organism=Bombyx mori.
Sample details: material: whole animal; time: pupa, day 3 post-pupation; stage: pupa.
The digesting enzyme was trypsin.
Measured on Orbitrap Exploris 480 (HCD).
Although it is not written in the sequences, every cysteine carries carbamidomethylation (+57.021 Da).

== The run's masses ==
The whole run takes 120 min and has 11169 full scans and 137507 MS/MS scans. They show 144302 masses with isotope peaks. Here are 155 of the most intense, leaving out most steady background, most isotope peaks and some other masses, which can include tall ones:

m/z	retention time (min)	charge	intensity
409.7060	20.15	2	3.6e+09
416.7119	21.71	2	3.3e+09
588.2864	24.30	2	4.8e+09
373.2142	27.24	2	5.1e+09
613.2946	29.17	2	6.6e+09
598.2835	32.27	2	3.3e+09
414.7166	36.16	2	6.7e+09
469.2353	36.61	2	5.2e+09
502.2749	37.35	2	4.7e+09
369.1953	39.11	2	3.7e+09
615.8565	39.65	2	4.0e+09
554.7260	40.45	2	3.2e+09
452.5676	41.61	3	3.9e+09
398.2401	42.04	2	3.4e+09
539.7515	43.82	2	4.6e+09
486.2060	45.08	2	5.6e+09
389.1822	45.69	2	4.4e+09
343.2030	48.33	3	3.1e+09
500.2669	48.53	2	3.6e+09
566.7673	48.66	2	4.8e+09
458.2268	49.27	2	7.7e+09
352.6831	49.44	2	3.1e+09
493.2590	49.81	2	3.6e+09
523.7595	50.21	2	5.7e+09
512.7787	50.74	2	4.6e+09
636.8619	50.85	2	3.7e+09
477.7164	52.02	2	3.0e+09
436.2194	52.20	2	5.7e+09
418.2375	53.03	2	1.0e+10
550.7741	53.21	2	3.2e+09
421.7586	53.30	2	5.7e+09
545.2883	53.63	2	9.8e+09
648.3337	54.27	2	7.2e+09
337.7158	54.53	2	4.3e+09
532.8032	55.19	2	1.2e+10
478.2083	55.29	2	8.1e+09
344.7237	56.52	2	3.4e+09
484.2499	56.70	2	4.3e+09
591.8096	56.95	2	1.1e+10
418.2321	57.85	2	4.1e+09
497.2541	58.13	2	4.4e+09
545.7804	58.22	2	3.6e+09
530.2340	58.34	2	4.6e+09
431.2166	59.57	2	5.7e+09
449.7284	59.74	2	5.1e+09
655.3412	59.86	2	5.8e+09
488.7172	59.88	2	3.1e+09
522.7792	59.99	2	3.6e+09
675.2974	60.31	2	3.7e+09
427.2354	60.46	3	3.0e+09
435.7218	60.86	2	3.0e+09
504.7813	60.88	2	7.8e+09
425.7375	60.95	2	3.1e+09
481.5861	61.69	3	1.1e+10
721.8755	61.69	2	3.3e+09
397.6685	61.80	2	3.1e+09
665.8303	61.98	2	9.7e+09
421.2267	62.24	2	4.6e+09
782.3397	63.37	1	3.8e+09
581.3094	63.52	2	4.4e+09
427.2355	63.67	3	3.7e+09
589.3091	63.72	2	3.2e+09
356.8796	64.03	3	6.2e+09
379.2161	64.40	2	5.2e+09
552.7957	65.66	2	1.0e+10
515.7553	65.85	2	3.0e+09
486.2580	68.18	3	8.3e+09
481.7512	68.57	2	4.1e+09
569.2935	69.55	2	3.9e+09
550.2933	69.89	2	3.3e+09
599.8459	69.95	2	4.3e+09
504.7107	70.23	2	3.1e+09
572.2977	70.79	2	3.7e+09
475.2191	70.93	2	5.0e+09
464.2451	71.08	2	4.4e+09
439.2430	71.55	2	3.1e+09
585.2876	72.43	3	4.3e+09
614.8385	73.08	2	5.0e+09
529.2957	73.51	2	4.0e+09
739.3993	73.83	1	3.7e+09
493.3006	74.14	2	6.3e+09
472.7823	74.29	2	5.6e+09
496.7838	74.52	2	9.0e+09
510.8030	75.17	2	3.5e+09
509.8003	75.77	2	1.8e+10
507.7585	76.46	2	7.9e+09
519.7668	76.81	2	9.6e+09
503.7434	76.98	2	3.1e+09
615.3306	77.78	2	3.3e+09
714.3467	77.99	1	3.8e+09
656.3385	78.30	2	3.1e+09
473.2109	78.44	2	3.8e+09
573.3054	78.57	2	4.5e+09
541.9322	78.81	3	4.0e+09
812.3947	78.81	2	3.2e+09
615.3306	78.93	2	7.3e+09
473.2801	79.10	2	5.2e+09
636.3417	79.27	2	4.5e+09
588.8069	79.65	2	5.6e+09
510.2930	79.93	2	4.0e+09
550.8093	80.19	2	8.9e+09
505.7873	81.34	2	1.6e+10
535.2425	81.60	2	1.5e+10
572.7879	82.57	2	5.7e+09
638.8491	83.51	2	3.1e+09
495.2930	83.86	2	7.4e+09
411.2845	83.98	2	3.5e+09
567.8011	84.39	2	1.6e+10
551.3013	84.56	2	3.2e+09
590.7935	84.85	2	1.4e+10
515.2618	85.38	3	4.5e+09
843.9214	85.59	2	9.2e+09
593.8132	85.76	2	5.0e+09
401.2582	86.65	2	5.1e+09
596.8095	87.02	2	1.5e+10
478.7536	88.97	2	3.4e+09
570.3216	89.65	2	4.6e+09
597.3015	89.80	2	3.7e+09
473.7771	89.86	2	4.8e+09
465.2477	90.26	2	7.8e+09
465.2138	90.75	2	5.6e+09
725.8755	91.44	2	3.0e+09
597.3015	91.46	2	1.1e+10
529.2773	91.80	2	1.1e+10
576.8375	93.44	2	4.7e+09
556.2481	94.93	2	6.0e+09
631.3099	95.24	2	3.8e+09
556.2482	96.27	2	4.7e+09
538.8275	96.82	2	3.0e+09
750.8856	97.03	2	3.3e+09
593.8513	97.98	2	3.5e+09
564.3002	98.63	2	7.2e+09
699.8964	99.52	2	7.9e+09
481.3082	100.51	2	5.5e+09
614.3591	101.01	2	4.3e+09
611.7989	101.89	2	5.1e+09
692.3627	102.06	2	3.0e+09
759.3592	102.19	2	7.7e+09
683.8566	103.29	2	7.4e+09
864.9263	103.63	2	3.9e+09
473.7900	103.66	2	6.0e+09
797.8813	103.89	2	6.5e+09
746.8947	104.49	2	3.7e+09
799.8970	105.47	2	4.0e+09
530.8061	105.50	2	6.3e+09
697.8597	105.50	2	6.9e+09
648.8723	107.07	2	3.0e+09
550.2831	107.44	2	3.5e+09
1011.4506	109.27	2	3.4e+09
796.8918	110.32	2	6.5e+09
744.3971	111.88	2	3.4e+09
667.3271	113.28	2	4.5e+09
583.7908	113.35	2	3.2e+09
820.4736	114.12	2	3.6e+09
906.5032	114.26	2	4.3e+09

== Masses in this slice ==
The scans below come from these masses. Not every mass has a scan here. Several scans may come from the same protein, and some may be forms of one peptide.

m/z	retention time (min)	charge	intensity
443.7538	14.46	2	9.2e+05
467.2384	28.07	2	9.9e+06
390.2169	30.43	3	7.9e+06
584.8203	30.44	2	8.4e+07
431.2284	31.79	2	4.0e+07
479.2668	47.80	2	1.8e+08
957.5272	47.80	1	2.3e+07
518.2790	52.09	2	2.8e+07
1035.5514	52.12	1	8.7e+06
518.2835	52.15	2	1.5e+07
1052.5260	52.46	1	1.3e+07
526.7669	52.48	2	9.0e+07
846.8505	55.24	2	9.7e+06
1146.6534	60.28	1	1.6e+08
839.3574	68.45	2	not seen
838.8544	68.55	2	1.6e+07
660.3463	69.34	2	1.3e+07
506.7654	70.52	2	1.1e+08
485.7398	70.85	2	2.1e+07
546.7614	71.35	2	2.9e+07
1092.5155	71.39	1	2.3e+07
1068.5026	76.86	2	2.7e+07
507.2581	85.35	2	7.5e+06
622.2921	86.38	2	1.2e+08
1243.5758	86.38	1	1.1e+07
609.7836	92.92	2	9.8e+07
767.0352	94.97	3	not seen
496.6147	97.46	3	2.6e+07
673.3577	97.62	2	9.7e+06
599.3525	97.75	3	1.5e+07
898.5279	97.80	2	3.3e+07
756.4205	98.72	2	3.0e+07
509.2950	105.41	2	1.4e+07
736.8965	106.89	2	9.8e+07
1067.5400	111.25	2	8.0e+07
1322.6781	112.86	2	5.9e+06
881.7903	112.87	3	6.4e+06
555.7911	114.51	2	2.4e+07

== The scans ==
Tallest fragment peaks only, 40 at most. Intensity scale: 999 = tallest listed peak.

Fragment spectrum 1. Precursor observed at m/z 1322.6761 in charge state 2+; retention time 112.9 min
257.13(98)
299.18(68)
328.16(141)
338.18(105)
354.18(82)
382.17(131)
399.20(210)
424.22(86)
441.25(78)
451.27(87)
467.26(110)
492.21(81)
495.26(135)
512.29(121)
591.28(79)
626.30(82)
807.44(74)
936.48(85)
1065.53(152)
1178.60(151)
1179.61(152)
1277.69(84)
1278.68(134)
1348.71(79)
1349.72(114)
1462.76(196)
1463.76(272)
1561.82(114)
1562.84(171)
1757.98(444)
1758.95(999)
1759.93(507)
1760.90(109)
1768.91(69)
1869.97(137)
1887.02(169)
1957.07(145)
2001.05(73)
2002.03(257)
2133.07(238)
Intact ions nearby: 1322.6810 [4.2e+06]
Interpreted peaks: y2 338.18, y3 451.27, y6 807.44, y7 936.48, y8 1065.53, y9 1178.60, y10 1277.69, y11 1348.71, y12 1463.76, y13 1562.84, y15 1758.95, y16 1887.02, y17 2002.03, y18 2133.07, b4 328.16, b5 399.20, b6 512.29, y16-NH3 1869.97, b5-NH3 382.17, b6-NH3 495.26, b7-NH3 626.30, b16-H2O 1561.82, int(AAN) 257.13, int(NAL) 299.18, y9 13C 1179.61, y11 13C 1349.72
Likeliest peptide: AAANALMDQPVVN(+0.98)AVIEENEIIYR - 60%; else AAANALMDQ(+0.98)PVVNAVIEENEIIYR - 25%; else AAANALMDQPVVNAVIEENEIIYR via the M+1 peak - 5%
A deamidated peptide is hard to tell from a heavier isotope of the unmodified one.
From: Dihydrolipoyllysine-residue succinyltransferase component of 2-oxoglutarate dehydrogenase complex, mitochondrial (A0A8R2R8L7)

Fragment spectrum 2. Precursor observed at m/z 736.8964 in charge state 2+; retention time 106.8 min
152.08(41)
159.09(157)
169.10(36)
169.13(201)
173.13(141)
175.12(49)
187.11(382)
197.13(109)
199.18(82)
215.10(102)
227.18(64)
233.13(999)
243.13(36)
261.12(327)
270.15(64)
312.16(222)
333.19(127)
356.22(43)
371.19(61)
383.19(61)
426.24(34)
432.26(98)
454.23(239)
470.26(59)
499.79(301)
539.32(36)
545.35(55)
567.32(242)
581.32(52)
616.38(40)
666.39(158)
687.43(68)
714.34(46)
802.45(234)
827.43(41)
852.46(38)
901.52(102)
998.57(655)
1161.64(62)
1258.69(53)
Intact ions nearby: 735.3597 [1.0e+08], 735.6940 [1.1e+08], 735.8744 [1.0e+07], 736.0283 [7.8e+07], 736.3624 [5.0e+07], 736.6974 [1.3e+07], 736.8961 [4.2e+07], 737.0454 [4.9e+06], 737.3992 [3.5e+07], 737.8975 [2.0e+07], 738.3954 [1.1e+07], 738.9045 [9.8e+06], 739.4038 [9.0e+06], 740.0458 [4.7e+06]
Interpreted peaks: y2 333.19, y3 432.26, y4 545.35, y5 616.38, y6 687.43, y7 802.45, y8 901.52, y9 998.57, y9 2+ 499.79, y10 1161.64, y10 2+ 581.32, y11 1258.69, b2 215.10, b3 312.16, a2 187.11, int(VP-CO) 169.13, int(VP) 197.13, int(PY-CO) 233.13, int(PY) 261.12, int(DAAI) 371.19, int(PVDAA) 454.23, int(PVDAAI) 567.32, W immonium 159.09
Likeliest peptide: DVPYPVDAAIVWK - 99%
From: Peptidase metallopeptidase domain-containing protein (A0A8R2AHF3)

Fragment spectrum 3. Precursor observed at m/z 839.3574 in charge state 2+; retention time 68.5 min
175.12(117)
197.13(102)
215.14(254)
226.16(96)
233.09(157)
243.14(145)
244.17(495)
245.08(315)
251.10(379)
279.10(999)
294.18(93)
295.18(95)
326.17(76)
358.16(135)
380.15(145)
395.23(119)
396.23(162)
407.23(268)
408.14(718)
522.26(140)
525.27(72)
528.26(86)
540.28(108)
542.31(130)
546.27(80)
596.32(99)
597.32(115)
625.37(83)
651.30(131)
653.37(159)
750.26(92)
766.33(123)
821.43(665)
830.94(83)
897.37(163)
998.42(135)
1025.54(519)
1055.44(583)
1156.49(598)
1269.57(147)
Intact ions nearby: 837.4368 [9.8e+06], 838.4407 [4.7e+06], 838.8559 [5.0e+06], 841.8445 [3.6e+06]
Interpreted peaks: y2 244.17, y3 407.23, y4 522.26, y5 651.30, y6 766.33, y7 897.37, y8 998.42, y9 1055.44, y10 1156.49, y11 1269.57, b2 279.10, b3 408.14, y2-H2O 226.16, a2 251.10, a3 380.15, int(LT-H2O) 197.13, int(LT) 215.14, int(EL) 243.14, int(DE) 245.08, int(DEL) 358.16
Likeliest peptide: YDELTGTMDEDYPK via the M+1 peak - 99%
From: Peptidase metallopeptidase domain-containing protein (A0A8R2AHF3)

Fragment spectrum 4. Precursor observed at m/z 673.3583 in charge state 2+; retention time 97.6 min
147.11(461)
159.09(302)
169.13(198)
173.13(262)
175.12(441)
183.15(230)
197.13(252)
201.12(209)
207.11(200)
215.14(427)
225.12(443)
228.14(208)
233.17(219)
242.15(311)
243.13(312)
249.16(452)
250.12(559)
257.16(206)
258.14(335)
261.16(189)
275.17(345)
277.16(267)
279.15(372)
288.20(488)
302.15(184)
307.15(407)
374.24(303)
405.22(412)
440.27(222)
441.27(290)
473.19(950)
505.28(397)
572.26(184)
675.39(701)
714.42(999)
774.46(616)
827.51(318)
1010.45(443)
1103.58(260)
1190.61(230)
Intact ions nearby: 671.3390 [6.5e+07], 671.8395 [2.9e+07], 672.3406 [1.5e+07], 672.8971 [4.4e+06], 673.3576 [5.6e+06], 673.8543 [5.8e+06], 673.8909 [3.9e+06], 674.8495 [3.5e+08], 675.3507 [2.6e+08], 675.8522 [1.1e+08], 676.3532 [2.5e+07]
Interpreted peaks: y1 147.11, y2 275.17, y3 374.24, y4 505.28, y6 675.39, y7 774.46, y10 1103.58, y11 1190.61, b2 243.13, b4 473.19, b5 572.26, y2-H2O 257.16, y2-NH3 258.14, b2-H2O 225.12, a2 215.14, int(VQ) 228.14, int(GIM) 302.15
Likeliest peptide: (+42.01)-LSDDVVGIMVQK - 90%
From: EF-hand domain-containing protein (A0A8R2G8A3)

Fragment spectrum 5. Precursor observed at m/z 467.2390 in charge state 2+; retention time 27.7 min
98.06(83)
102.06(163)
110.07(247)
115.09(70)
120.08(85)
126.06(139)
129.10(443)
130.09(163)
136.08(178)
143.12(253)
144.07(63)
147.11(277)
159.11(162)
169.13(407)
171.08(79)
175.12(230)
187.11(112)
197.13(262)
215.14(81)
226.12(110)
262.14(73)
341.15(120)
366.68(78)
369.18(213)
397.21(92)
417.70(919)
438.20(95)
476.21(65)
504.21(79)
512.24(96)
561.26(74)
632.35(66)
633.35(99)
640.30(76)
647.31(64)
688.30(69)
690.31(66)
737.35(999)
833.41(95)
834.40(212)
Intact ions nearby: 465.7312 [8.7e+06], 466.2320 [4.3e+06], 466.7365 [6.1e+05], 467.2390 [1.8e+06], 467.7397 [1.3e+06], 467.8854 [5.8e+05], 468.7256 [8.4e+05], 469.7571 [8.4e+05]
Interpreted peaks: y1 147.11, y3 397.21, y4 512.24, y5 640.30, y6 737.35, y6 2+ 369.18, y7 834.40, y7 2+ 417.70, b2 197.13, y1-H2O 129.10, y1-NH3 130.09, a2 169.13, int(PQ) 226.12, int(PQD) 341.15, int(PPQD) 438.20, int(PQDY) 504.21, int(PPQDYS) 688.30, Y immonium 136.08
Likeliest peptide: VPPQDYSK - 99%
From: Dihydrolipoyllysine-residue succinyltransferase component of 2-oxoglutarate dehydrogenase complex, mitochondrial (A0A8R2R8L7)

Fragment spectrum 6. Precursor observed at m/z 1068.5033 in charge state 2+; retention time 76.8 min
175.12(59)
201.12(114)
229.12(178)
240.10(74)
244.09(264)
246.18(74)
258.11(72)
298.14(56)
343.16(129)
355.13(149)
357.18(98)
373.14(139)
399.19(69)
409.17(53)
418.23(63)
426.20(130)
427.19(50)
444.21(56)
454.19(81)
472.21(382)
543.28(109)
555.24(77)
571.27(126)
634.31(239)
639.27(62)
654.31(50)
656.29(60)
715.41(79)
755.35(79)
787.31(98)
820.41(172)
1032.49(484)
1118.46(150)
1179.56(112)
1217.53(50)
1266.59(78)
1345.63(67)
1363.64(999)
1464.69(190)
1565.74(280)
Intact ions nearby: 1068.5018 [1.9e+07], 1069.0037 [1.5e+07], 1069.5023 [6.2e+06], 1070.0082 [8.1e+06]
Interpreted peaks: y2 246.18, y4 418.23, y6 634.31, y8 820.41, y10 1032.49, y11 1179.56, y12 1266.59, y13 1363.64, y14 1464.69, y15 1565.74, b2 229.12, b3 357.18, b4 472.21, b5 571.27, y13-H2O 1345.63, b4-H2O 454.19, b6-H2O 654.31, b7-H2O 755.35, a2 201.12, a4 444.21, a5 543.28, int(EQ-H2O) 240.10, int(QD) 244.09, int(EQ) 258.11, int(QDV) 343.16, int(EQD-H2O) 355.13, int(EQD) 373.14, int(PDSV) 399.19
Likeliest peptide: VEQDVTTPSFPDSVSEGDVK - 99%
From: Dihydrolipoyllysine-residue succinyltransferase component of 2-oxoglutarate dehydrogenase complex, mitochondrial (A0A8R2R8L7)

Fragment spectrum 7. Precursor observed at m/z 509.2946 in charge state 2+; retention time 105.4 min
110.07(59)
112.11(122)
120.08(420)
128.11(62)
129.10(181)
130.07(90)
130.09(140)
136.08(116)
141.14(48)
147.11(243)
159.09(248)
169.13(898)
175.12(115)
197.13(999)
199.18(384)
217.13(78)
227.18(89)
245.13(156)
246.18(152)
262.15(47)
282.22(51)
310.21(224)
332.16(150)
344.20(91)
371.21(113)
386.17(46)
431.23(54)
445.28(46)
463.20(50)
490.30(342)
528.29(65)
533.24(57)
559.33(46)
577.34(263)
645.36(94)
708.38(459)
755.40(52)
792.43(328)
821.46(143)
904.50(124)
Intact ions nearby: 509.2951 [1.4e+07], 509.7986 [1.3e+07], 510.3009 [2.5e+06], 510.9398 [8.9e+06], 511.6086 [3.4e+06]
Interpreted peaks: y1 147.11, y2 246.18, y4 490.30, y5 577.34, y6 708.38, y7 821.46, b2 197.13, b3 310.21, b5 528.29, y1-H2O 129.10, y1-NH3 130.09, y5-H2O 559.33, y8-NH3 2+ 431.23, a1 112.11, a2 169.13, a3 282.22, int(PF-CO) 217.13, int(PF) 245.13, int(SPF) 332.16, int(PFV) 344.20, int(MSPF) 463.20, F immonium 120.08
Likeliest peptide: (+26.02)-LGLMSPFVK - 60%
From: Dihydrolipoyllysine-residue succinyltransferase component of 2-oxoglutarate dehydrogenase complex, mitochondrial (A0A8R2R8L7), if the peptide is right

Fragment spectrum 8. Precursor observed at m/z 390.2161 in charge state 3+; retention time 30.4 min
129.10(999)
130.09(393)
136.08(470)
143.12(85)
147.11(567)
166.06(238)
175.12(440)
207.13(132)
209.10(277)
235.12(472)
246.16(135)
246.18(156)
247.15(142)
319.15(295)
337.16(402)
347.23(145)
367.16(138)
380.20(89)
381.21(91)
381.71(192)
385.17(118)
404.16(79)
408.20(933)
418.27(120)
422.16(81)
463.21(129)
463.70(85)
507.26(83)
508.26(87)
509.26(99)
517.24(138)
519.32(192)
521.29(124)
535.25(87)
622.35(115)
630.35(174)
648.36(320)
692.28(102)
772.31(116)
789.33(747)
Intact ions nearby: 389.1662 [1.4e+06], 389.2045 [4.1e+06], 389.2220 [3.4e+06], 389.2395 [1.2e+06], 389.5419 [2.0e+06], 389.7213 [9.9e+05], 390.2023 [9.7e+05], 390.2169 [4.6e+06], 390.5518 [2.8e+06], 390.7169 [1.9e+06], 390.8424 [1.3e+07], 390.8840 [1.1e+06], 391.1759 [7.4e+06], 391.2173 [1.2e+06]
Interpreted peaks: y1 147.11, y2 246.18, y3 347.23, y4 418.27, y5 519.32, y6 648.36, b2 209.10, b3 337.16, b4 408.20, b5 521.29, y1-H2O 129.10, y1-NH3 130.09, y6-H2O 630.35, b3-H2O 319.15, a4 380.20
Likeliest peptide: HAQAIETATVK - 99%
From: Dihydrolipoyllysine-residue succinyltransferase component of 2-oxoglutarate dehydrogenase complex, mitochondrial (A0A8R2R8L7)

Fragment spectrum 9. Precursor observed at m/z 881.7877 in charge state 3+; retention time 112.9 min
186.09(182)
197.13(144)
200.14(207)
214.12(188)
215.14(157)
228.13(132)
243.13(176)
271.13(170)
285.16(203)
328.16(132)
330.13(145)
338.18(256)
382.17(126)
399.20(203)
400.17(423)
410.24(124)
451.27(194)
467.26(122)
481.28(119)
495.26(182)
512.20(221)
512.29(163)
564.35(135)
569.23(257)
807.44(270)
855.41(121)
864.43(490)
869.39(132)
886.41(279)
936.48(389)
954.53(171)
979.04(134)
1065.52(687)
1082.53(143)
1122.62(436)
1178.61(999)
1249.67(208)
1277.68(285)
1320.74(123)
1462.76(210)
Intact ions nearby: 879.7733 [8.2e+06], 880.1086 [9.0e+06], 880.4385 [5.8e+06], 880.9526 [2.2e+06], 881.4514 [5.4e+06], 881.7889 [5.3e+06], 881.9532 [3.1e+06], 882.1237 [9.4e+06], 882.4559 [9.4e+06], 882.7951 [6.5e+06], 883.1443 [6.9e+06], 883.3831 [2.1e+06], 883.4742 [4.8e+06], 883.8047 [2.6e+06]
Interpreted peaks: y2 338.18, y3 451.27, y4 564.35, y6 807.44, y7 936.48, y8 1065.52, y9 1178.61, y10 1277.68, y12 1462.76, b3 214.12, b4 328.16, b5 399.20, b6 512.29, b9 886.41, b11 1082.53, b5-NH3 382.17, b6-NH3 495.26, b9-NH3 869.39, int(AN) 186.09, int(PV) 197.13, int(IE-CO) 215.14, int(IE) 243.13, int(VNA) 285.16, int(PVVN) 410.24, int(PVVNA) 481.28
Likeliest peptide: AAANALMDQPVVNAVIEENEIIYR - 99%
From: Dihydrolipoyllysine-residue succinyltransferase component of 2-oxoglutarate dehydrogenase complex, mitochondrial (A0A8R2R8L7)

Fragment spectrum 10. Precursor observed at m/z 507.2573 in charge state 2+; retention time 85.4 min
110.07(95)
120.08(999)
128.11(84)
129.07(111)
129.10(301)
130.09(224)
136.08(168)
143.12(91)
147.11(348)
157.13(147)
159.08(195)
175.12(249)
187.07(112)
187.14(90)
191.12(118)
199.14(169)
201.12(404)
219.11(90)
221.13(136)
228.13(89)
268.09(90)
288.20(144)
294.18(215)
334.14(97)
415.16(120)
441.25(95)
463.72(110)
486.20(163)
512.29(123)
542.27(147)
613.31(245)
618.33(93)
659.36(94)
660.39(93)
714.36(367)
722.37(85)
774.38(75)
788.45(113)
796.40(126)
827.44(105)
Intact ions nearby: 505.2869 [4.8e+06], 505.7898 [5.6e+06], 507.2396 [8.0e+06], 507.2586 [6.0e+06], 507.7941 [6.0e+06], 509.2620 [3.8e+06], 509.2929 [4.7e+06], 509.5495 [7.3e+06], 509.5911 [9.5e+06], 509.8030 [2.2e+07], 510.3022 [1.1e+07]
Interpreted peaks: y1 175.12, y4 542.27, y5 613.31, y6 714.36, y7 827.44, b2 187.07, a2 159.08, F immonium 120.08, Y immonium 136.08
Likeliest peptide: N(+0.98)ALTAFGYR - 98%
From: EF-hand domain-containing protein (A0A8R2G8A3)

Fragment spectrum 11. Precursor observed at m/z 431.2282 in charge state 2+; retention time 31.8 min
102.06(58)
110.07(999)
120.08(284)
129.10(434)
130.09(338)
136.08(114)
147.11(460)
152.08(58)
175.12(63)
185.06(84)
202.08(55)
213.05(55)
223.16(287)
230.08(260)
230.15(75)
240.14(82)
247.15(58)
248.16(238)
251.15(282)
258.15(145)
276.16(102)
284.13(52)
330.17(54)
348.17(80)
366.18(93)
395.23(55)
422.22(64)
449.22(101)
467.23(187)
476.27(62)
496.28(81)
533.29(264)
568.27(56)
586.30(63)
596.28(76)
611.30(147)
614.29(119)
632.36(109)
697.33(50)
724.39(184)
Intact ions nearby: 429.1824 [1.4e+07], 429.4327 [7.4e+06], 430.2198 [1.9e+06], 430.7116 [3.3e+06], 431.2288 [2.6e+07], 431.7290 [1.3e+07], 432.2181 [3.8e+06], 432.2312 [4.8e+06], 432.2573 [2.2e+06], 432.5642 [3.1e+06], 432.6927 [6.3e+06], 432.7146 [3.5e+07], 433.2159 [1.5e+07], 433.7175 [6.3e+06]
Interpreted peaks: y1 147.11, y2 248.16, y3 395.23, y4 496.28, y5 611.30, y6 724.39, b2 251.15, b3 366.18, b4 467.23, b5 614.29, y1-H2O 129.10, y1-NH3 130.09, y2-H2O 230.15, b3-H2O 348.17, b4-H2O 449.22, b5-H2O 596.28, b6-H2O 697.33, a2 223.16, a5 586.30, prec-H2O 2+ 422.22, int(LDT) 330.17, H immonium 110.07, F immonium 120.08
Likeliest peptide: HLDTFTK - 99%
From: Dihydrolipoyllysine-residue succinyltransferase component of 2-oxoglutarate dehydrogenase complex, mitochondrial (A0A8R2R8L7)

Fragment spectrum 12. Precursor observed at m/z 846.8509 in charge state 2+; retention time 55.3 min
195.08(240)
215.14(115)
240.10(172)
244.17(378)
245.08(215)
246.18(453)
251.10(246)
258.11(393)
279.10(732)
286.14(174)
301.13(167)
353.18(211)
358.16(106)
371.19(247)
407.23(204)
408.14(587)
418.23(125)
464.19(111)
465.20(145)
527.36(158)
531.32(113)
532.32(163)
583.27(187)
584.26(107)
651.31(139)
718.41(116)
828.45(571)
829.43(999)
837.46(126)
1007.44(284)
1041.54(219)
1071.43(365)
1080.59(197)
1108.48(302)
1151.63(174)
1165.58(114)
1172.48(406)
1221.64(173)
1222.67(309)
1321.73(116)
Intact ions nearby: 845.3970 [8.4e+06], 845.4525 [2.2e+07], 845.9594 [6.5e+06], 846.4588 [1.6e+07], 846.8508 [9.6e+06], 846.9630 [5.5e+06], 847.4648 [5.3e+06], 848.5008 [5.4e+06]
Interpreted peaks: y2 244.17, y3 407.23, y9 1071.43, y10 1172.48, b2 279.10, b3 408.14, y9-CH4SO 1007.44, y10-CH4SO 1108.48, a2 251.10, int(DEL) 358.16
Likeliest peptide: YDELTGTM(+15.99)DEDYPK - 99%
From: Peptidase metallopeptidase domain-containing protein (A0A8R2AHF3)

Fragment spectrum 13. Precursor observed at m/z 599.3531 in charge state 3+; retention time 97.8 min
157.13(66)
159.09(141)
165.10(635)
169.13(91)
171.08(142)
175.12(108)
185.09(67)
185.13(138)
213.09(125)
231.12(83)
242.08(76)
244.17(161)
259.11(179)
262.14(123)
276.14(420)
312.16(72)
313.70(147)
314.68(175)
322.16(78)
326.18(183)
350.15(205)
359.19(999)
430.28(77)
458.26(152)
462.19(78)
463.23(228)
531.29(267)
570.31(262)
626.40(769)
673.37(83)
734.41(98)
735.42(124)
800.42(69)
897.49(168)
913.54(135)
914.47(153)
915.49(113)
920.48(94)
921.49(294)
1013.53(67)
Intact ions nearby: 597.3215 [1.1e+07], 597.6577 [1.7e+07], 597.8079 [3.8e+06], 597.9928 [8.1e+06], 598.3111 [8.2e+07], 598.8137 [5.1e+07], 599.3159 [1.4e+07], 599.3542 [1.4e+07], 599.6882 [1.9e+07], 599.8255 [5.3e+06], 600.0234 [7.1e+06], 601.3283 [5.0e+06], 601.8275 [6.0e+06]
Interpreted peaks: y1 175.12, y4 430.28, y6 626.40, y6 2+ 313.70, y9 913.54, b6 531.29, b8 673.37
Likeliest peptide: AAPPPPAAPISSIPVAAIR - 90%
From: Dihydrolipoyllysine-residue succinyltransferase component of 2-oxoglutarate dehydrogenase complex, mitochondrial (A0A8R2R8L7)

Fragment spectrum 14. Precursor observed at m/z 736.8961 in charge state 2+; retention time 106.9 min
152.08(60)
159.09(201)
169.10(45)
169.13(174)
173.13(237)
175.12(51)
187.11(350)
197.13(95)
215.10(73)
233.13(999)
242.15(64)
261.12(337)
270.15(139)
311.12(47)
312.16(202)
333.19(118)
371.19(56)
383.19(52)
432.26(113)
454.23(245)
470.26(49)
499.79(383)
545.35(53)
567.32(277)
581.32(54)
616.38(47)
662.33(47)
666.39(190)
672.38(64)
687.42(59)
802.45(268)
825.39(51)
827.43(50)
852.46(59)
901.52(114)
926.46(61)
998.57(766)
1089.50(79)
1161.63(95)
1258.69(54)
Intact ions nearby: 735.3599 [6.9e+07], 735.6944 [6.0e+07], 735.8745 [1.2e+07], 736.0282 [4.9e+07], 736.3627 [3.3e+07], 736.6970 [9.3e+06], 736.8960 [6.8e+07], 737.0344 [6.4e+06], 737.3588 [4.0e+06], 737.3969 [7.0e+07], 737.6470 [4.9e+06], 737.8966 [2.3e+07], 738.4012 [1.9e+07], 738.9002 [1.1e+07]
The same precursor as scan 2 and at about the same time. Shared peaks include that scan's y6, y7, y8, y9, y9 2+, y10, y10 2+ and y11.
Interpreted peaks: y2 333.19, y3 432.26, y4 545.35, y5 616.38, y6 687.42, y7 802.45, y8 901.52, y9 998.57, y9 2+ 499.79, y10 1161.63, y10 2+ 581.32, y11 1258.69, b2 215.10, b3 312.16, a2 187.11, int(VP-CO) 169.13, int(VP) 197.13, int(PY-CO) 233.13, int(PY) 261.12, int(DAAI) 371.19, int(PVDA) 383.19, int(PVDAA) 454.23, int(PVDAAI) 567.32, W immonium 159.09
Likeliest peptide: DVPYPVDAAIVWK - 99%
From: Peptidase metallopeptidase domain-containing protein (A0A8R2AHF3)

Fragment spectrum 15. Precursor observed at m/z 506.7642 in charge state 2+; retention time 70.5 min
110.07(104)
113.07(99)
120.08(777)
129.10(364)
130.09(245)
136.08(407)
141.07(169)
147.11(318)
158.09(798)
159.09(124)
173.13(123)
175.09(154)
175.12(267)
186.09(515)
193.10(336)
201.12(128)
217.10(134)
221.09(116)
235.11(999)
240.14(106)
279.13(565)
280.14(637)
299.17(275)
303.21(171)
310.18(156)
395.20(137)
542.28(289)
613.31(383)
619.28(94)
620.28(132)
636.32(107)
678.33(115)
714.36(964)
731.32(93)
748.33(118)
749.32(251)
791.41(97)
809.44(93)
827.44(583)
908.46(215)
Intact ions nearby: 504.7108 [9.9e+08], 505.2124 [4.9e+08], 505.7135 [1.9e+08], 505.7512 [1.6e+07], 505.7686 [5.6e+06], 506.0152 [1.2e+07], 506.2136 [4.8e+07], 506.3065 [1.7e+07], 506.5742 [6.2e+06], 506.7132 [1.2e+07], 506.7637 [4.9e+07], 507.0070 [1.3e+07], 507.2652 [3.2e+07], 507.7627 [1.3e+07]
Relative to scan 10, the neutral mass is about 0.99 Da lighter. The peaks in common include scan 10's y1, y4, y5, y6 and y7. Moved by the same mass: that scan's b2 to 186.09.
Interpreted peaks: y1 175.12, y3 395.20, y4 542.28, y5 613.31, y6 714.36, y7 827.44, b2 186.09, b3 299.17, y7-H2O 809.44, a2 158.09, int(GY-CO) 193.10, int(GY) 221.09, F immonium 120.08, Y immonium 136.08
Likeliest peptide: NALTAFGYR - 99%
From: EF-hand domain-containing protein (A0A8R2G8A3)

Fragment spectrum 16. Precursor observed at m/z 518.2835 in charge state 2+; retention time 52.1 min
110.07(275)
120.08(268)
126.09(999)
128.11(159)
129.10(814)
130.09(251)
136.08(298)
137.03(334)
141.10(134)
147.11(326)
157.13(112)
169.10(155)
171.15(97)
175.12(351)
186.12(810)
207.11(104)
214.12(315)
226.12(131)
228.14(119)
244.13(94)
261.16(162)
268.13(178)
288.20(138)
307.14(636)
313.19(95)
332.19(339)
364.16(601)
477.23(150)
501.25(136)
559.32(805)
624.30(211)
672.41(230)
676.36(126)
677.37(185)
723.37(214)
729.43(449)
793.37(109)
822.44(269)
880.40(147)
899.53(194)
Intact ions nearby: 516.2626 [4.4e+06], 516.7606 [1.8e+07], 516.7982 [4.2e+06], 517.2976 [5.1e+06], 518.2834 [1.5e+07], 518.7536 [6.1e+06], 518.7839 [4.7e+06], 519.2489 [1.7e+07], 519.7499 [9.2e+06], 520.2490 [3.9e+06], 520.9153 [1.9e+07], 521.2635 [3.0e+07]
Interpreted peaks: y1 147.11, y2 261.16, y4 477.23, y5 624.30, y6 723.37, y7 822.44, b2 214.12, b3 313.19, b5 559.32, y1-H2O 129.10, y1-NH3 130.09, y2-NH3 244.13, a2 186.12, F immonium 120.08
Likeliest peptide: NVVVFSENK - 90%
From: Peptidase metallopeptidase domain-containing protein (A0A8R2AHF3)

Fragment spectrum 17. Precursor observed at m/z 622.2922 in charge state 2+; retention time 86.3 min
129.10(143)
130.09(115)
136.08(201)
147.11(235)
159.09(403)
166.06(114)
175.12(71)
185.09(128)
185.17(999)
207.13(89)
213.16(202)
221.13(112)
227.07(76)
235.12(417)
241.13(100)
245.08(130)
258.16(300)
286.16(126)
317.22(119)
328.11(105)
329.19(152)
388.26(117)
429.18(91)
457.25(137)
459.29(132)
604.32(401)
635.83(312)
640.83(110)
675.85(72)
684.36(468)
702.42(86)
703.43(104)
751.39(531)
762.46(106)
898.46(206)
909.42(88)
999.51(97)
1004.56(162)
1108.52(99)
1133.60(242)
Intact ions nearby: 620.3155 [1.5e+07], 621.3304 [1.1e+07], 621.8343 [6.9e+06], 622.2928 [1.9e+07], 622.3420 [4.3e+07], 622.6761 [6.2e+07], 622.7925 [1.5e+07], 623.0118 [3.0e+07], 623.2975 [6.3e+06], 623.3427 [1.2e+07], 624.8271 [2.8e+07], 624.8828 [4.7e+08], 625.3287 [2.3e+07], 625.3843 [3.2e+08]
Interpreted peaks: y1 175.12, y3 329.19, y4 457.25, y5 604.32, y6 751.39, y7 898.46, y8 999.51, b2 245.08, b2-H2O 227.07, b3-H2O 328.11
Likeliest peptide: EDTFFFQGPR - 99%
From: Peptidase metallopeptidase domain-containing protein (A0A8R2AHF3)
Further peaks fit a co-eluting peptide: LVWVPHENQGFVAAGIK, charge 3, m/z 622.34; its peaks: y1 147.11, b2 213.16, y3 317.22, y4 388.26, y5 459.29, y8 762.46, y10 1004.56, y11 1133.60

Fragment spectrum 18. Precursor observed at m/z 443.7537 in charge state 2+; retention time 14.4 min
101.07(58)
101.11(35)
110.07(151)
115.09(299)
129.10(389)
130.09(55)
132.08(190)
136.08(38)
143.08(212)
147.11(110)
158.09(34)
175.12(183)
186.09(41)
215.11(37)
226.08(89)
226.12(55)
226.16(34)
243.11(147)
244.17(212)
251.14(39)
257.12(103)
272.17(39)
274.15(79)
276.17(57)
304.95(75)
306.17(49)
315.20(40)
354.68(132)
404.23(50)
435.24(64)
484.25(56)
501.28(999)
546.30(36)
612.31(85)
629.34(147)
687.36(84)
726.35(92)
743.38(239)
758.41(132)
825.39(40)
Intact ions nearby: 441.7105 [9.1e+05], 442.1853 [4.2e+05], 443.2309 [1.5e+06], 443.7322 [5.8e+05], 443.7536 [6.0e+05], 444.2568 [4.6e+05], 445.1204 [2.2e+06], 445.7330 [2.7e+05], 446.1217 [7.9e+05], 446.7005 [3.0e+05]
Interpreted peaks: y1 147.11, y2 244.17, y3 315.20, y7 687.36, y8 758.41, y1-H2O 129.10, y1-NH3 130.09, y2-H2O 226.16, a1 101.11, prec-NH3 2+ 435.24
Likeliest peptide: KAAATEAPK - 90%
From: Dihydrolipoyllysine-residue succinyltransferase component of 2-oxoglutarate dehydrogenase complex, mitochondrial (A0A8R2R8L7)

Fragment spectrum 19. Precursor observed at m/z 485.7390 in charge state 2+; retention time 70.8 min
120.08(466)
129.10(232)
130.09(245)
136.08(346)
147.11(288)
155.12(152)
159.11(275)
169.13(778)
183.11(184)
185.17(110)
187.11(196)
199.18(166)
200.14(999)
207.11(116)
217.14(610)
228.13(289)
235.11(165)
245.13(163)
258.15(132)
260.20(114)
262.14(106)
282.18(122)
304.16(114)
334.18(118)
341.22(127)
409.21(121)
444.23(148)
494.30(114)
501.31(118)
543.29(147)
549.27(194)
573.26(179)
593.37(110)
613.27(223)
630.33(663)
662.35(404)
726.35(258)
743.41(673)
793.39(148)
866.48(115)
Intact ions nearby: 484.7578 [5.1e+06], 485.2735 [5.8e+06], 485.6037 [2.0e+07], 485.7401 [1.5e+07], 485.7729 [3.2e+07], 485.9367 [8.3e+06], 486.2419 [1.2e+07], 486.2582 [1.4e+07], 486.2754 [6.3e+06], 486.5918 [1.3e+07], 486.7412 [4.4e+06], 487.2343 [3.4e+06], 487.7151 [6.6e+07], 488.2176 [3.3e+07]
Interpreted peaks: y1 147.11, y2 262.14, y3 409.21, y5 613.27, y6 726.35, b2 245.13, y1-H2O 129.10, y1-NH3 130.09, y5-CH4SO 549.27, y6-CH4SO 662.35, y7-CH4SO 793.39, a2 217.14, F immonium 120.08
Likeliest peptide: LMIGM(+15.99)FDK - 99%
From: EF-hand domain-containing protein (A0A8R2G8A3)

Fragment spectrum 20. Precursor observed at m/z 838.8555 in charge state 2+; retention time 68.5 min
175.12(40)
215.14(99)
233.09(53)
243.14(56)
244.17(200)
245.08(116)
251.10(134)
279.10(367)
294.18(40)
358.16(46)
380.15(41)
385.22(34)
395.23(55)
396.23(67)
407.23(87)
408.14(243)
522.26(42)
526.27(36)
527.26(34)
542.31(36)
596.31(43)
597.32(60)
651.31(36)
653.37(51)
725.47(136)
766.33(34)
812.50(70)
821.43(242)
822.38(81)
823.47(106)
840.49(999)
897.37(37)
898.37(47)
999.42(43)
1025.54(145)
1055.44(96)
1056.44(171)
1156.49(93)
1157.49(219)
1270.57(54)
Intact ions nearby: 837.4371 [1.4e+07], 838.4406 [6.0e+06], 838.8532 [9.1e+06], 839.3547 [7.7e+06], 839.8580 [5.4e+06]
Compared with scan 12, this peptide measures about 15.99 Da lighter. Shared peaks include scan 12's b2, b3, y2 and y3. Moved by the same mass: that scan's y9 to 1055.44, y10 to 1156.49.
Interpreted peaks: y2 244.17, y3 407.23, y4 522.26, y6 766.33, y7 897.37, y9 1055.44, y10 1156.49, b2 279.10, b3 408.14, a2 251.10, a3 380.15, int(DEL) 358.16
Likeliest peptide: YDELTGTMDEDYPK - 99%
From: Peptidase metallopeptidase domain-containing protein (A0A8R2AHF3)

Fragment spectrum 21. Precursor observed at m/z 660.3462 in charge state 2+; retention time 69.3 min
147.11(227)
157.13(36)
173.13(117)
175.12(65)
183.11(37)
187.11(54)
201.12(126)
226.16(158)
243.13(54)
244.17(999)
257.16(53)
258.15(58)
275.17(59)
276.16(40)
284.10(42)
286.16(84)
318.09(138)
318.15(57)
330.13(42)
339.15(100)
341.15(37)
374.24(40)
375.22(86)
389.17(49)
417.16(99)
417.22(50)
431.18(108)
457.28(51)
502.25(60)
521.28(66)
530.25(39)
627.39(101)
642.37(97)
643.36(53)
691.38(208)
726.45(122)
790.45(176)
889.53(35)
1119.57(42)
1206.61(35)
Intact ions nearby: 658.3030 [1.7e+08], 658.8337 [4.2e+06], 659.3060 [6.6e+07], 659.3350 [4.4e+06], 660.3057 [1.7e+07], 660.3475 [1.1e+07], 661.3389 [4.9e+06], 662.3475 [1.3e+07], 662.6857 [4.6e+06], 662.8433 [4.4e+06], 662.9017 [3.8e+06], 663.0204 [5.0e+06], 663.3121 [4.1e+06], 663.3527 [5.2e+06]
Compared with scan 4, this peptide measures about 26.02 Da lighter. Shared peaks include that scan's y1, y2 and y3.
Interpreted peaks: y1 147.11, y2 275.17, y3 374.24, y4 521.28, y6 691.38, y7 790.45, y10 1119.57, y11 1206.61, b2 201.12, b4 431.18, b5 530.25, y2-H2O 257.16, y2-NH3 258.15, y4-CH4SO 457.28, y6-CH4SO 627.39, y7-CH4SO 726.45, b2-H2O 183.11, a2 173.13, a5 502.25, int(SDD) 318.09, int(GIM(+15.99)) 318.15, int(DDV) 330.13, int(VGIM(+15.99)) 417.22
Likeliest peptide: LSDDVVGIM(+15.99)VQK - 99%
From: EF-hand domain-containing protein (A0A8R2G8A3)

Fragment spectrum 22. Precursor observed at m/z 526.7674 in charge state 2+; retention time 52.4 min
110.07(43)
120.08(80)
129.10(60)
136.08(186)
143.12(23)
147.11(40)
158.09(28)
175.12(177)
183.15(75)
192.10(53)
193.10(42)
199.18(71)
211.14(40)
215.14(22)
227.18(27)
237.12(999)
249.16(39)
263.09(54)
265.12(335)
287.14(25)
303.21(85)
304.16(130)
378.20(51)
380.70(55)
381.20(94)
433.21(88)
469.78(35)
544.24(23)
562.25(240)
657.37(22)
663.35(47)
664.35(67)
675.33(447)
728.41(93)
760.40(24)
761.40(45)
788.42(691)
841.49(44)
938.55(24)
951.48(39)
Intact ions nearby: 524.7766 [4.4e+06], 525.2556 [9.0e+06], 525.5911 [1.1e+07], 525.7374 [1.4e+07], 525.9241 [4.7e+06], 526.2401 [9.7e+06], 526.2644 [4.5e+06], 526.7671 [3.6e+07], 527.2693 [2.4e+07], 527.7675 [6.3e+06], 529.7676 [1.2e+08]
Interpreted peaks: y1 175.12, y2 304.16, y3 433.21, y4 562.25, y5 675.33, y6 788.42, y7 951.48, b2 265.12, b3 378.20, y1-NH3 158.09, y2-NH3 287.14, y4-H2O 544.24, a2 237.12, int(LI-CO) 199.18, int(LI) 227.18, Y immonium 136.08
Likeliest peptide: TYLIEEER - 99%
From: Peptidase metallopeptidase domain-containing protein (A0A8R2AHF3)
Further peaks fit a co-eluting peptide: IPIAQTGPVR, charge 2, m/z 526.32; its peaks: b2 211.14, y6 657.37, y7 728.41, y8 841.49, y9 938.55

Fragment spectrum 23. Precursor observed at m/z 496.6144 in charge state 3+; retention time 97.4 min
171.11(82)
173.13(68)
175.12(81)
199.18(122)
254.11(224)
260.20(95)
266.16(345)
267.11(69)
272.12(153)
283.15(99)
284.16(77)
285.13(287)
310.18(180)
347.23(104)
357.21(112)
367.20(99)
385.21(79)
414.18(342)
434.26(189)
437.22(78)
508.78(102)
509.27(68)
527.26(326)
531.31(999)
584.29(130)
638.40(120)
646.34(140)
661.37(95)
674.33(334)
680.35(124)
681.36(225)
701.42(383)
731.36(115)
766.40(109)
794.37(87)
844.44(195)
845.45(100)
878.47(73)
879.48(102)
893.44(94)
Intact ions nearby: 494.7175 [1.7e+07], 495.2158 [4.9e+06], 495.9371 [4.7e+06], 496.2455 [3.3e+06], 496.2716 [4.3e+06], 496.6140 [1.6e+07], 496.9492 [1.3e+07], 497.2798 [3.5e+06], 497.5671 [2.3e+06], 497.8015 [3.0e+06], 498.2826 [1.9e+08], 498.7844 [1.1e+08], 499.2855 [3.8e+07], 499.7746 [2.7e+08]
Interpreted peaks: y2 260.20, y3 347.23, y4 434.26, y5 531.31, y5 2+ 266.16, y7 701.42, b2 285.13, b3 414.18, b4 527.26, b5 674.33, b7 844.44, b6-H2O 2+ 385.21, a5 646.34, int(IG) 171.11, int(PSS-H2O) 254.11, int(HE) 267.11, int(PSS) 272.12
Likeliest peptide: FHELFIGLPSSIK - 99%
From: Peptidase metallopeptidase domain-containing protein (A0A8R2AHF3)

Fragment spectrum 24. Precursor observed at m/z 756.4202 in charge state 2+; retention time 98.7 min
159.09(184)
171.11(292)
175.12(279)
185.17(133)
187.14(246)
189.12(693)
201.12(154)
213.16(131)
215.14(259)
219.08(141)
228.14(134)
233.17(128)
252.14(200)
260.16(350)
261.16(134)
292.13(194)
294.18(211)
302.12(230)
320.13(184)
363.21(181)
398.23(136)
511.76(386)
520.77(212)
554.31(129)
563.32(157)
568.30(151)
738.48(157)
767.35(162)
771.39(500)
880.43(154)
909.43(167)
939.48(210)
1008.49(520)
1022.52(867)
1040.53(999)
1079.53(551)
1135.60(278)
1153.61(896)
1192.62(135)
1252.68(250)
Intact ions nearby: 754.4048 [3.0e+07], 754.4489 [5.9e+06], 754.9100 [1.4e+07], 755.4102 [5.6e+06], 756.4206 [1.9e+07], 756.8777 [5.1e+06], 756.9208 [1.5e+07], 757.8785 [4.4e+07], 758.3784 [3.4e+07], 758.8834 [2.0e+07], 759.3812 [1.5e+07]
Interpreted peaks: y2 189.12, y3 260.16, b7 771.39, b9 939.48, b10 1040.53, b10 2+ 520.77, b11 1153.61, b12 1252.68, y2-H2O 171.11, b10-H2O 1022.52, b10-H2O 2+ 511.76, b11-H2O 1135.60, b11-H2O 2+ 568.30, int(IV-CO) 185.17, int(TI-CO) 187.14, int(IV) 213.16, int(TI) 215.14, int(VAG) 228.14
Likeliest peptide: IKEGVEDPATIVAGL - 90%
From: Dihydrolipoyllysine-residue succinyltransferase component of 2-oxoglutarate dehydrogenase complex, mitochondrial (A0A8R2R8L7)
Further peaks fit a co-eluting peptide: SMTIAGALWNYER, charge 2, m/z 756.37; its peaks: y1 175.12, b2 219.08, b3 320.13, y5 767.35, y6 880.43, y8 1008.49, y9 1079.53, y10 1192.62

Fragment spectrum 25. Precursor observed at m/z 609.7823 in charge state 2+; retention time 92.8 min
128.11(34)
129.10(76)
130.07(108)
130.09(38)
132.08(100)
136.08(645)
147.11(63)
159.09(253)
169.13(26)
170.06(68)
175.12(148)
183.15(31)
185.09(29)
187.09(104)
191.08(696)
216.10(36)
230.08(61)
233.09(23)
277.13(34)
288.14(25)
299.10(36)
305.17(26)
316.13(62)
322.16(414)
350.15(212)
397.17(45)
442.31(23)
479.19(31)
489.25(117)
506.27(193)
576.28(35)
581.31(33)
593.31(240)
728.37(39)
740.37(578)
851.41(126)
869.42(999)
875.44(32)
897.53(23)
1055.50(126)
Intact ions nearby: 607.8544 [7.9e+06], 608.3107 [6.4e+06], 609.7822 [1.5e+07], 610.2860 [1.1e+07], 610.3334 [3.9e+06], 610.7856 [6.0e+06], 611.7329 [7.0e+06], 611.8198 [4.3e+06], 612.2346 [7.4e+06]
Interpreted peaks: y1 175.12, y4 506.27, y5 593.31, y6 740.37, y7 869.42, y8 1055.50, b2 350.15, b3 479.19, y4-NH3 489.25, y5-NH3 576.28, y7-H2O 851.41, a2 322.16, int(SP) 185.09, int(WE-CO) 288.14, int(WE) 316.13, Y immonium 136.08, W immonium 159.09
Likeliest peptide: YWEFSPSFR - 99%
From: Peptidase metallopeptidase domain-containing protein (A0A8R2AHF3)

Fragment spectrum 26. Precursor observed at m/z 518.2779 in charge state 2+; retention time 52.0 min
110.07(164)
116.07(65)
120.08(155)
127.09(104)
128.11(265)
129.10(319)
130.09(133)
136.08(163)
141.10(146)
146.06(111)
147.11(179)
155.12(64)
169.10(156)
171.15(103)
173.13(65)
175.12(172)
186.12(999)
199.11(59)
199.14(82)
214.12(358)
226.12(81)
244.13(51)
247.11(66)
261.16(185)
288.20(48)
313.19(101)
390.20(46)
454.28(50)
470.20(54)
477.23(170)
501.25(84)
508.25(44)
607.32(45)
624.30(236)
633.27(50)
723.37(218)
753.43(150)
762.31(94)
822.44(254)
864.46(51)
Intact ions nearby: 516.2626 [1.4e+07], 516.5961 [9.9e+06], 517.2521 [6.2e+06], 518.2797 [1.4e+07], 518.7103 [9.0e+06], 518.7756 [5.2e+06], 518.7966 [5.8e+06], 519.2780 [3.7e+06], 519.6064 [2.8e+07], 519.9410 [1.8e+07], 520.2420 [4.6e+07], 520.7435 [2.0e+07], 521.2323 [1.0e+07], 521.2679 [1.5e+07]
The same precursor as scan 16 and at about the same time. The peaks in common include scan 16's b2, b3, y1, y2, y4, y5, y6 and y7.
Interpreted peaks: y1 147.11, y2 261.16, y3 390.20, y4 477.23, y5 624.30, y6 723.37, y7 822.44, b2 214.12, b3 313.19, y1-H2O 129.10, y1-NH3 130.09, y2-NH3 244.13, a2 186.12, int(VV-CO) 171.15, int(VV) 199.14, F immonium 120.08
Likeliest peptide: NVVVFSENK - 99%
From: Peptidase metallopeptidase domain-containing protein (A0A8R2AHF3)

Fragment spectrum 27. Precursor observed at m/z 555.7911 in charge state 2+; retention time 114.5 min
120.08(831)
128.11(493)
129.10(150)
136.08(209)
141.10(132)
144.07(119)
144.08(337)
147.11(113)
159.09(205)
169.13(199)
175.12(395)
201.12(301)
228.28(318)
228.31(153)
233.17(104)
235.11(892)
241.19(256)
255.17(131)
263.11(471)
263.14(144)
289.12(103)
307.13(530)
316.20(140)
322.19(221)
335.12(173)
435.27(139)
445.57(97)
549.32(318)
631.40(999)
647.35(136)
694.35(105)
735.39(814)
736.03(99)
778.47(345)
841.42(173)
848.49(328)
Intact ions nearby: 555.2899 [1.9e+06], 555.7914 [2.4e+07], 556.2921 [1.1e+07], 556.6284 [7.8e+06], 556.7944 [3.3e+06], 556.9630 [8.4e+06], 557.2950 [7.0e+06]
Interpreted peaks: y1 175.12, y2 322.19, y3 435.27, y4 549.32, y5 735.39, y6 848.49, b2 263.11, a2 235.11, F immonium 120.08, W immonium 159.09
Likeliest peptide: DFLWNIFR - 99%
From: EF-hand domain-containing protein (A0A8R2G8A3)

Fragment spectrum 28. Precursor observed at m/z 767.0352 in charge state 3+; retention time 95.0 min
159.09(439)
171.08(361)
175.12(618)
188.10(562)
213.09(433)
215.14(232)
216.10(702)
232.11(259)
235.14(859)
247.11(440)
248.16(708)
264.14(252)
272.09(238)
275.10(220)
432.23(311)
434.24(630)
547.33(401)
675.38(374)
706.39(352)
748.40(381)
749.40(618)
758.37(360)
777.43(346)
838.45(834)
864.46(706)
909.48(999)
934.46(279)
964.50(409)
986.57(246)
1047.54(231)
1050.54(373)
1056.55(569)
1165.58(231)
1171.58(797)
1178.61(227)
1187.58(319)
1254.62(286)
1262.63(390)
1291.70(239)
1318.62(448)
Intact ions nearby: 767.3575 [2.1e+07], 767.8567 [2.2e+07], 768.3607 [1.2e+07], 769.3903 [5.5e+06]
Interpreted peaks: y7 964.50, y9 1178.61, y10 1291.70, b2-NH3 275.10, a2 264.14
Likeliest peptide: QYDSDQDGVITIHYEQFLK - 60%
From: EF-hand domain-containing protein (A0A8R2G8A3), if the peptide is right
Further peaks fit a co-eluting peptide: NTM(+15.99)DFAYQLWTK, charge 2, m/z 767.36; its peaks: b2 216.10, y2 248.16, y3 434.24, y5 675.38, y6 838.45, y7 909.48, y8 1056.55, y9 1171.58, y10 1318.62

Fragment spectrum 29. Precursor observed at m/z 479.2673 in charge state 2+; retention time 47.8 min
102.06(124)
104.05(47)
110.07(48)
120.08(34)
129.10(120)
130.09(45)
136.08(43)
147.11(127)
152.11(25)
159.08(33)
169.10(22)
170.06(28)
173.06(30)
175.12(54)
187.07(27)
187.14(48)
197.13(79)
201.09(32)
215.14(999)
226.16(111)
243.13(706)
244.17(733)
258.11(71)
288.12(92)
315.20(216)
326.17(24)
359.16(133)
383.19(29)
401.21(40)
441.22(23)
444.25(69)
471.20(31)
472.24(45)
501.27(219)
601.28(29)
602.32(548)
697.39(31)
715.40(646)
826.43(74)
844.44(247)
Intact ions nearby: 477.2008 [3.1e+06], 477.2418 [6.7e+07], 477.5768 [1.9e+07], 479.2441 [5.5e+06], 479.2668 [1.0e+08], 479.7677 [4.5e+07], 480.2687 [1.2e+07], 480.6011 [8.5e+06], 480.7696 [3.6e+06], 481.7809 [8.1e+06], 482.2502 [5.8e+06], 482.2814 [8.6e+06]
Interpreted peaks: y1 147.11, y2 244.17, y3 315.20, y4 444.25, y5 501.27, y6 602.32, y7 715.40, y8 844.44, b2 243.13, y1-H2O 129.10, y1-NH3 130.09, y2-H2O 226.16, y7-H2O 697.39, y8-H2O 826.43, a2 215.14, int(TG) 159.08, int(AP) 169.10, int(GE) 187.07, int(EA) 201.09, int(GEA) 258.11, int(TGE) 288.12, int(TGEA) 359.16, int(EITG) 401.21, E immonium 102.06
Likeliest peptide: LEITGEAPK - 99%
From: Dihydrolipoyllysine-residue succinyltransferase component of 2-oxoglutarate dehydrogenase complex, mitochondrial (A0A8R2R8L7)

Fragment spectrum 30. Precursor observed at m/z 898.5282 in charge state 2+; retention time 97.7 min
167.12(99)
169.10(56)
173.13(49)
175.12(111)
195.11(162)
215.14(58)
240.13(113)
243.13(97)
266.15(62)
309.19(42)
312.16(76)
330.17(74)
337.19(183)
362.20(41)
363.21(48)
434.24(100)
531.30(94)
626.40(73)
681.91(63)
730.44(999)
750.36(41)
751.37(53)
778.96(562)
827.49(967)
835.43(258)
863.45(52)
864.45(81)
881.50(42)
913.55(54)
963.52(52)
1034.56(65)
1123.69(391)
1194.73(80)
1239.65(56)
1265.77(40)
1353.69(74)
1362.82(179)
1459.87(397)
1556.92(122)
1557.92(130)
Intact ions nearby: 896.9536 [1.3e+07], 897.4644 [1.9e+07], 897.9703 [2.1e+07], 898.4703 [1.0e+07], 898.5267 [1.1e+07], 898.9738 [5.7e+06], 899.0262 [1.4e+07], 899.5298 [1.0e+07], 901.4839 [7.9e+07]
Same neutral mass as scan 13, in a different charge state and at about the same time. Recurring here: scan 13's b6, y1, y6 and y9.
Interpreted peaks: y1 175.12, y6 626.40, y9 913.55, y11 1123.69, y12 1194.73, y13 1265.77, y14 1362.82, y14 2+ 681.91, y15 1459.87, y15 2+ 730.44, y16 1556.92, y16 2+ 778.96, y17 2+ 827.49, b3 240.13, b4 337.19, b5 434.24, b6 531.30, a4 309.19, int(PP-CO) 167.12, int(AP) 169.10, int(PP) 195.11, int(APP) 266.15, int(APPP) 363.21, y16 13C 1557.92
Likeliest peptide: AAPPPPAAPISSIPVAAIR - 99%
From: Dihydrolipoyllysine-residue succinyltransferase component of 2-oxoglutarate dehydrogenase complex, mitochondrial (A0A8R2R8L7)
Further peaks fit a co-eluting peptide: LESINGFAVLATTDGSAK, charge 2, m/z 897.47; its peaks: b2 243.13, b3 330.17, y4 362.20, y8 750.36, y9 863.45

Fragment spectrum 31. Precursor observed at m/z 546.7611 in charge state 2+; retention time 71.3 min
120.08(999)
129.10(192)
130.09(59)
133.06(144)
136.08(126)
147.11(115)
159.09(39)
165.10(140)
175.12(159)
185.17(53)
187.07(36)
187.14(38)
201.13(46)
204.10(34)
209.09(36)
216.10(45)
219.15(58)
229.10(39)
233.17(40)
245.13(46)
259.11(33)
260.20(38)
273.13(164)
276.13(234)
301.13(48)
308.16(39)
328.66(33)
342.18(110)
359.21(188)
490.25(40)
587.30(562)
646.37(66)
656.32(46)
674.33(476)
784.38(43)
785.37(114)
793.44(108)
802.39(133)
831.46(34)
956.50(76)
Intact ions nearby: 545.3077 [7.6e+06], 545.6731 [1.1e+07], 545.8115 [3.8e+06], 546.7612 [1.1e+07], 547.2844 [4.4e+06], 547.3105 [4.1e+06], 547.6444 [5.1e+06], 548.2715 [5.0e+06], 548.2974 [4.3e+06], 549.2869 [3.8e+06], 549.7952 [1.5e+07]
Interpreted peaks: y1 175.12, y3 359.21, y4 490.25, y5 587.30, y6 674.33, y7 802.39, y3-NH3 342.18, y6-H2O 656.32, y6-H2O 2+ 328.66, y7-H2O 784.38, y7-NH3 785.37, b2-H2O 273.13, int(QS) 216.10, int(FQ) 276.13, F immonium 120.08
Likeliest peptide: (+42.01)-TFQSPMPSR - 99%
From: EF-hand domain-containing protein (A0A8R2G8A3)

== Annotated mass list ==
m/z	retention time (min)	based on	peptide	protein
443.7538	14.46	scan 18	KAAATEAPK	Dihydrolipoyllysine-residue succinyltransferase component of 2-oxoglutarate dehydrogenase complex, mitochondrial (A0A8R2R8L7)
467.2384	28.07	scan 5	VPPQDYSK	Dihydrolipoyllysine-residue succinyltransferase component of 2-oxoglutarate dehydrogenase complex, mitochondrial (A0A8R2R8L7)
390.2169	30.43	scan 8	HAQAIETATVK	Dihydrolipoyllysine-residue succinyltransferase component of 2-oxoglutarate dehydrogenase complex, mitochondrial (A0A8R2R8L7)
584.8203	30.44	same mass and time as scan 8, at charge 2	HAQAIETATVK	Dihydrolipoyllysine-residue succinyltransferase component of 2-oxoglutarate dehydrogenase complex, mitochondrial (A0A8R2R8L7)
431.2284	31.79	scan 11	HLDTFTK	Dihydrolipoyllysine-residue succinyltransferase component of 2-oxoglutarate dehydrogenase complex, mitochondrial (A0A8R2R8L7)
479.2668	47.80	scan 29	LEITGEAPK	Dihydrolipoyllysine-residue succinyltransferase component of 2-oxoglutarate dehydrogenase complex, mitochondrial (A0A8R2R8L7)
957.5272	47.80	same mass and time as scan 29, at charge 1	LEITGEAPK	Dihydrolipoyllysine-residue succinyltransferase component of 2-oxoglutarate dehydrogenase complex, mitochondrial (A0A8R2R8L7)
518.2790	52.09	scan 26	NVVVFSENK	Peptidase metallopeptidase domain-containing protein (A0A8R2AHF3)
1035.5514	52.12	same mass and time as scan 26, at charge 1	NVVVFSENK	Peptidase metallopeptidase domain-containing protein (A0A8R2AHF3)
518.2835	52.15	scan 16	NVVVFSENK	Peptidase metallopeptidase domain-containing protein (A0A8R2AHF3)
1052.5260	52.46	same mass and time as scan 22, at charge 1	TYLIEEER	Peptidase metallopeptidase domain-containing protein (A0A8R2AHF3)
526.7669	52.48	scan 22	TYLIEEER	Peptidase metallopeptidase domain-containing protein (A0A8R2AHF3)
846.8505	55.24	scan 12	YDELTGTM(+15.99)DEDYPK	Peptidase metallopeptidase domain-containing protein (A0A8R2AHF3)
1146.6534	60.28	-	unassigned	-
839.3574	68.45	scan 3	YDELTGTMDEDYPK via the M+1 peak	Peptidase metallopeptidase domain-containing protein (A0A8R2AHF3)
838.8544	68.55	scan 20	YDELTGTMDEDYPK	Peptidase metallopeptidase domain-containing protein (A0A8R2AHF3)
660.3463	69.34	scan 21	LSDDVVGIM(+15.99)VQK	EF-hand domain-containing protein (A0A8R2G8A3)
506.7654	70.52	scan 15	NALTAFGYR	EF-hand domain-containing protein (A0A8R2G8A3)
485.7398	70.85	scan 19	LMIGM(+15.99)FDK	EF-hand domain-containing protein (A0A8R2G8A3)
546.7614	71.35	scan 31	(+42.01)-TFQSPMPSR	EF-hand domain-containing protein (A0A8R2G8A3)
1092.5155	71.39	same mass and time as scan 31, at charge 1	(+42.01)-TFQSPMPSR	EF-hand domain-containing protein (A0A8R2G8A3)
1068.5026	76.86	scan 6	VEQDVTTPSFPDSVSEGDVK	Dihydrolipoyllysine-residue succinyltransferase component of 2-oxoglutarate dehydrogenase complex, mitochondrial (A0A8R2R8L7)
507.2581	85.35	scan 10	N(+0.98)ALTAFGYR	EF-hand domain-containing protein (A0A8R2G8A3)
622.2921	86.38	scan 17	EDTFFFQGPR	Peptidase metallopeptidase domain-containing protein (A0A8R2AHF3)
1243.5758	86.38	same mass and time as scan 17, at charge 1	EDTFFFQGPR	Peptidase metallopeptidase domain-containing protein (A0A8R2AHF3)
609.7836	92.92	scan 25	YWEFSPSFR	Peptidase metallopeptidase domain-containing protein (A0A8R2AHF3)
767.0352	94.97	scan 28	QYDSDQDGVITIHYEQFLK (uncertain)	EF-hand domain-containing protein (A0A8R2G8A3), if the peptide is right
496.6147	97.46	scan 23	FHELFIGLPSSIK	Peptidase metallopeptidase domain-containing protein (A0A8R2AHF3)
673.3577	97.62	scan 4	(+42.01)-LSDDVVGIMVQK	EF-hand domain-containing protein (A0A8R2G8A3)
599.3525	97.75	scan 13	AAPPPPAAPISSIPVAAIR	Dihydrolipoyllysine-residue succinyltransferase component of 2-oxoglutarate dehydrogenase complex, mitochondrial (A0A8R2R8L7)
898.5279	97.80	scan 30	AAPPPPAAPISSIPVAAIR	Dihydrolipoyllysine-residue succinyltransferase component of 2-oxoglutarate dehydrogenase complex, mitochondrial (A0A8R2R8L7)
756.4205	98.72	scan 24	IKEGVEDPATIVAGL	Dihydrolipoyllysine-residue succinyltransferase component of 2-oxoglutarate dehydrogenase complex, mitochondrial (A0A8R2R8L7)
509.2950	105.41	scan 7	(+26.02)-LGLMSPFVK (uncertain)	Dihydrolipoyllysine-residue succinyltransferase component of 2-oxoglutarate dehydrogenase complex, mitochondrial (A0A8R2R8L7), if the peptide is right
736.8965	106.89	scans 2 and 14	DVPYPVDAAIVWK	Peptidase metallopeptidase domain-containing protein (A0A8R2AHF3)
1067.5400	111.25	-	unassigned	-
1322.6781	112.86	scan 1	AAANALMDQPVVN(+0.98)AVIEENEIIYR (uncertain)	Dihydrolipoyllysine-residue succinyltransferase component of 2-oxoglutarate dehydrogenase complex, mitochondrial (A0A8R2R8L7)
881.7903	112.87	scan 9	AAANALMDQPVVNAVIEENEIIYR	Dihydrolipoyllysine-residue succinyltransferase component of 2-oxoglutarate dehydrogenase complex, mitochondrial (A0A8R2R8L7)
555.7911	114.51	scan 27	DFLWNIFR	EF-hand domain-containing protein (A0A8R2G8A3)

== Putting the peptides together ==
- Scans 1, 5, 6, 8, 9, 11, 13, 18, 24, 29 and 30: 9 peptides of Dihydrolipoyllysine-residue succinyltransferase component of 2-oxoglutarate dehydrogenase complex, mitochondrial (A0A8R2R8L7). These scans cover residues 63-82, 137-154, 191-228, 280-286, 301-324 and 451-465 of its 465 residues. Scan 7 may belong here too.
- Scans 2, 3, 12, 14, 16, 17, 20, 22, 23, 25 and 26: 7 peptides of Peptidase metallopeptidase domain-containing protein (A0A8R2AHF3). These scans cover residues 344-356, 368-385, 416-423, 427-440 and 447-469 of its 510 residues.
- Scans 4, 10, 15, 19, 21, 27 and 31: 5 peptides of EF-hand domain-containing protein (A0A8R2G8A3). These scans cover residues 2-18, 52-59 and 102-122 of its 179 residues. Scan 28 may belong here too.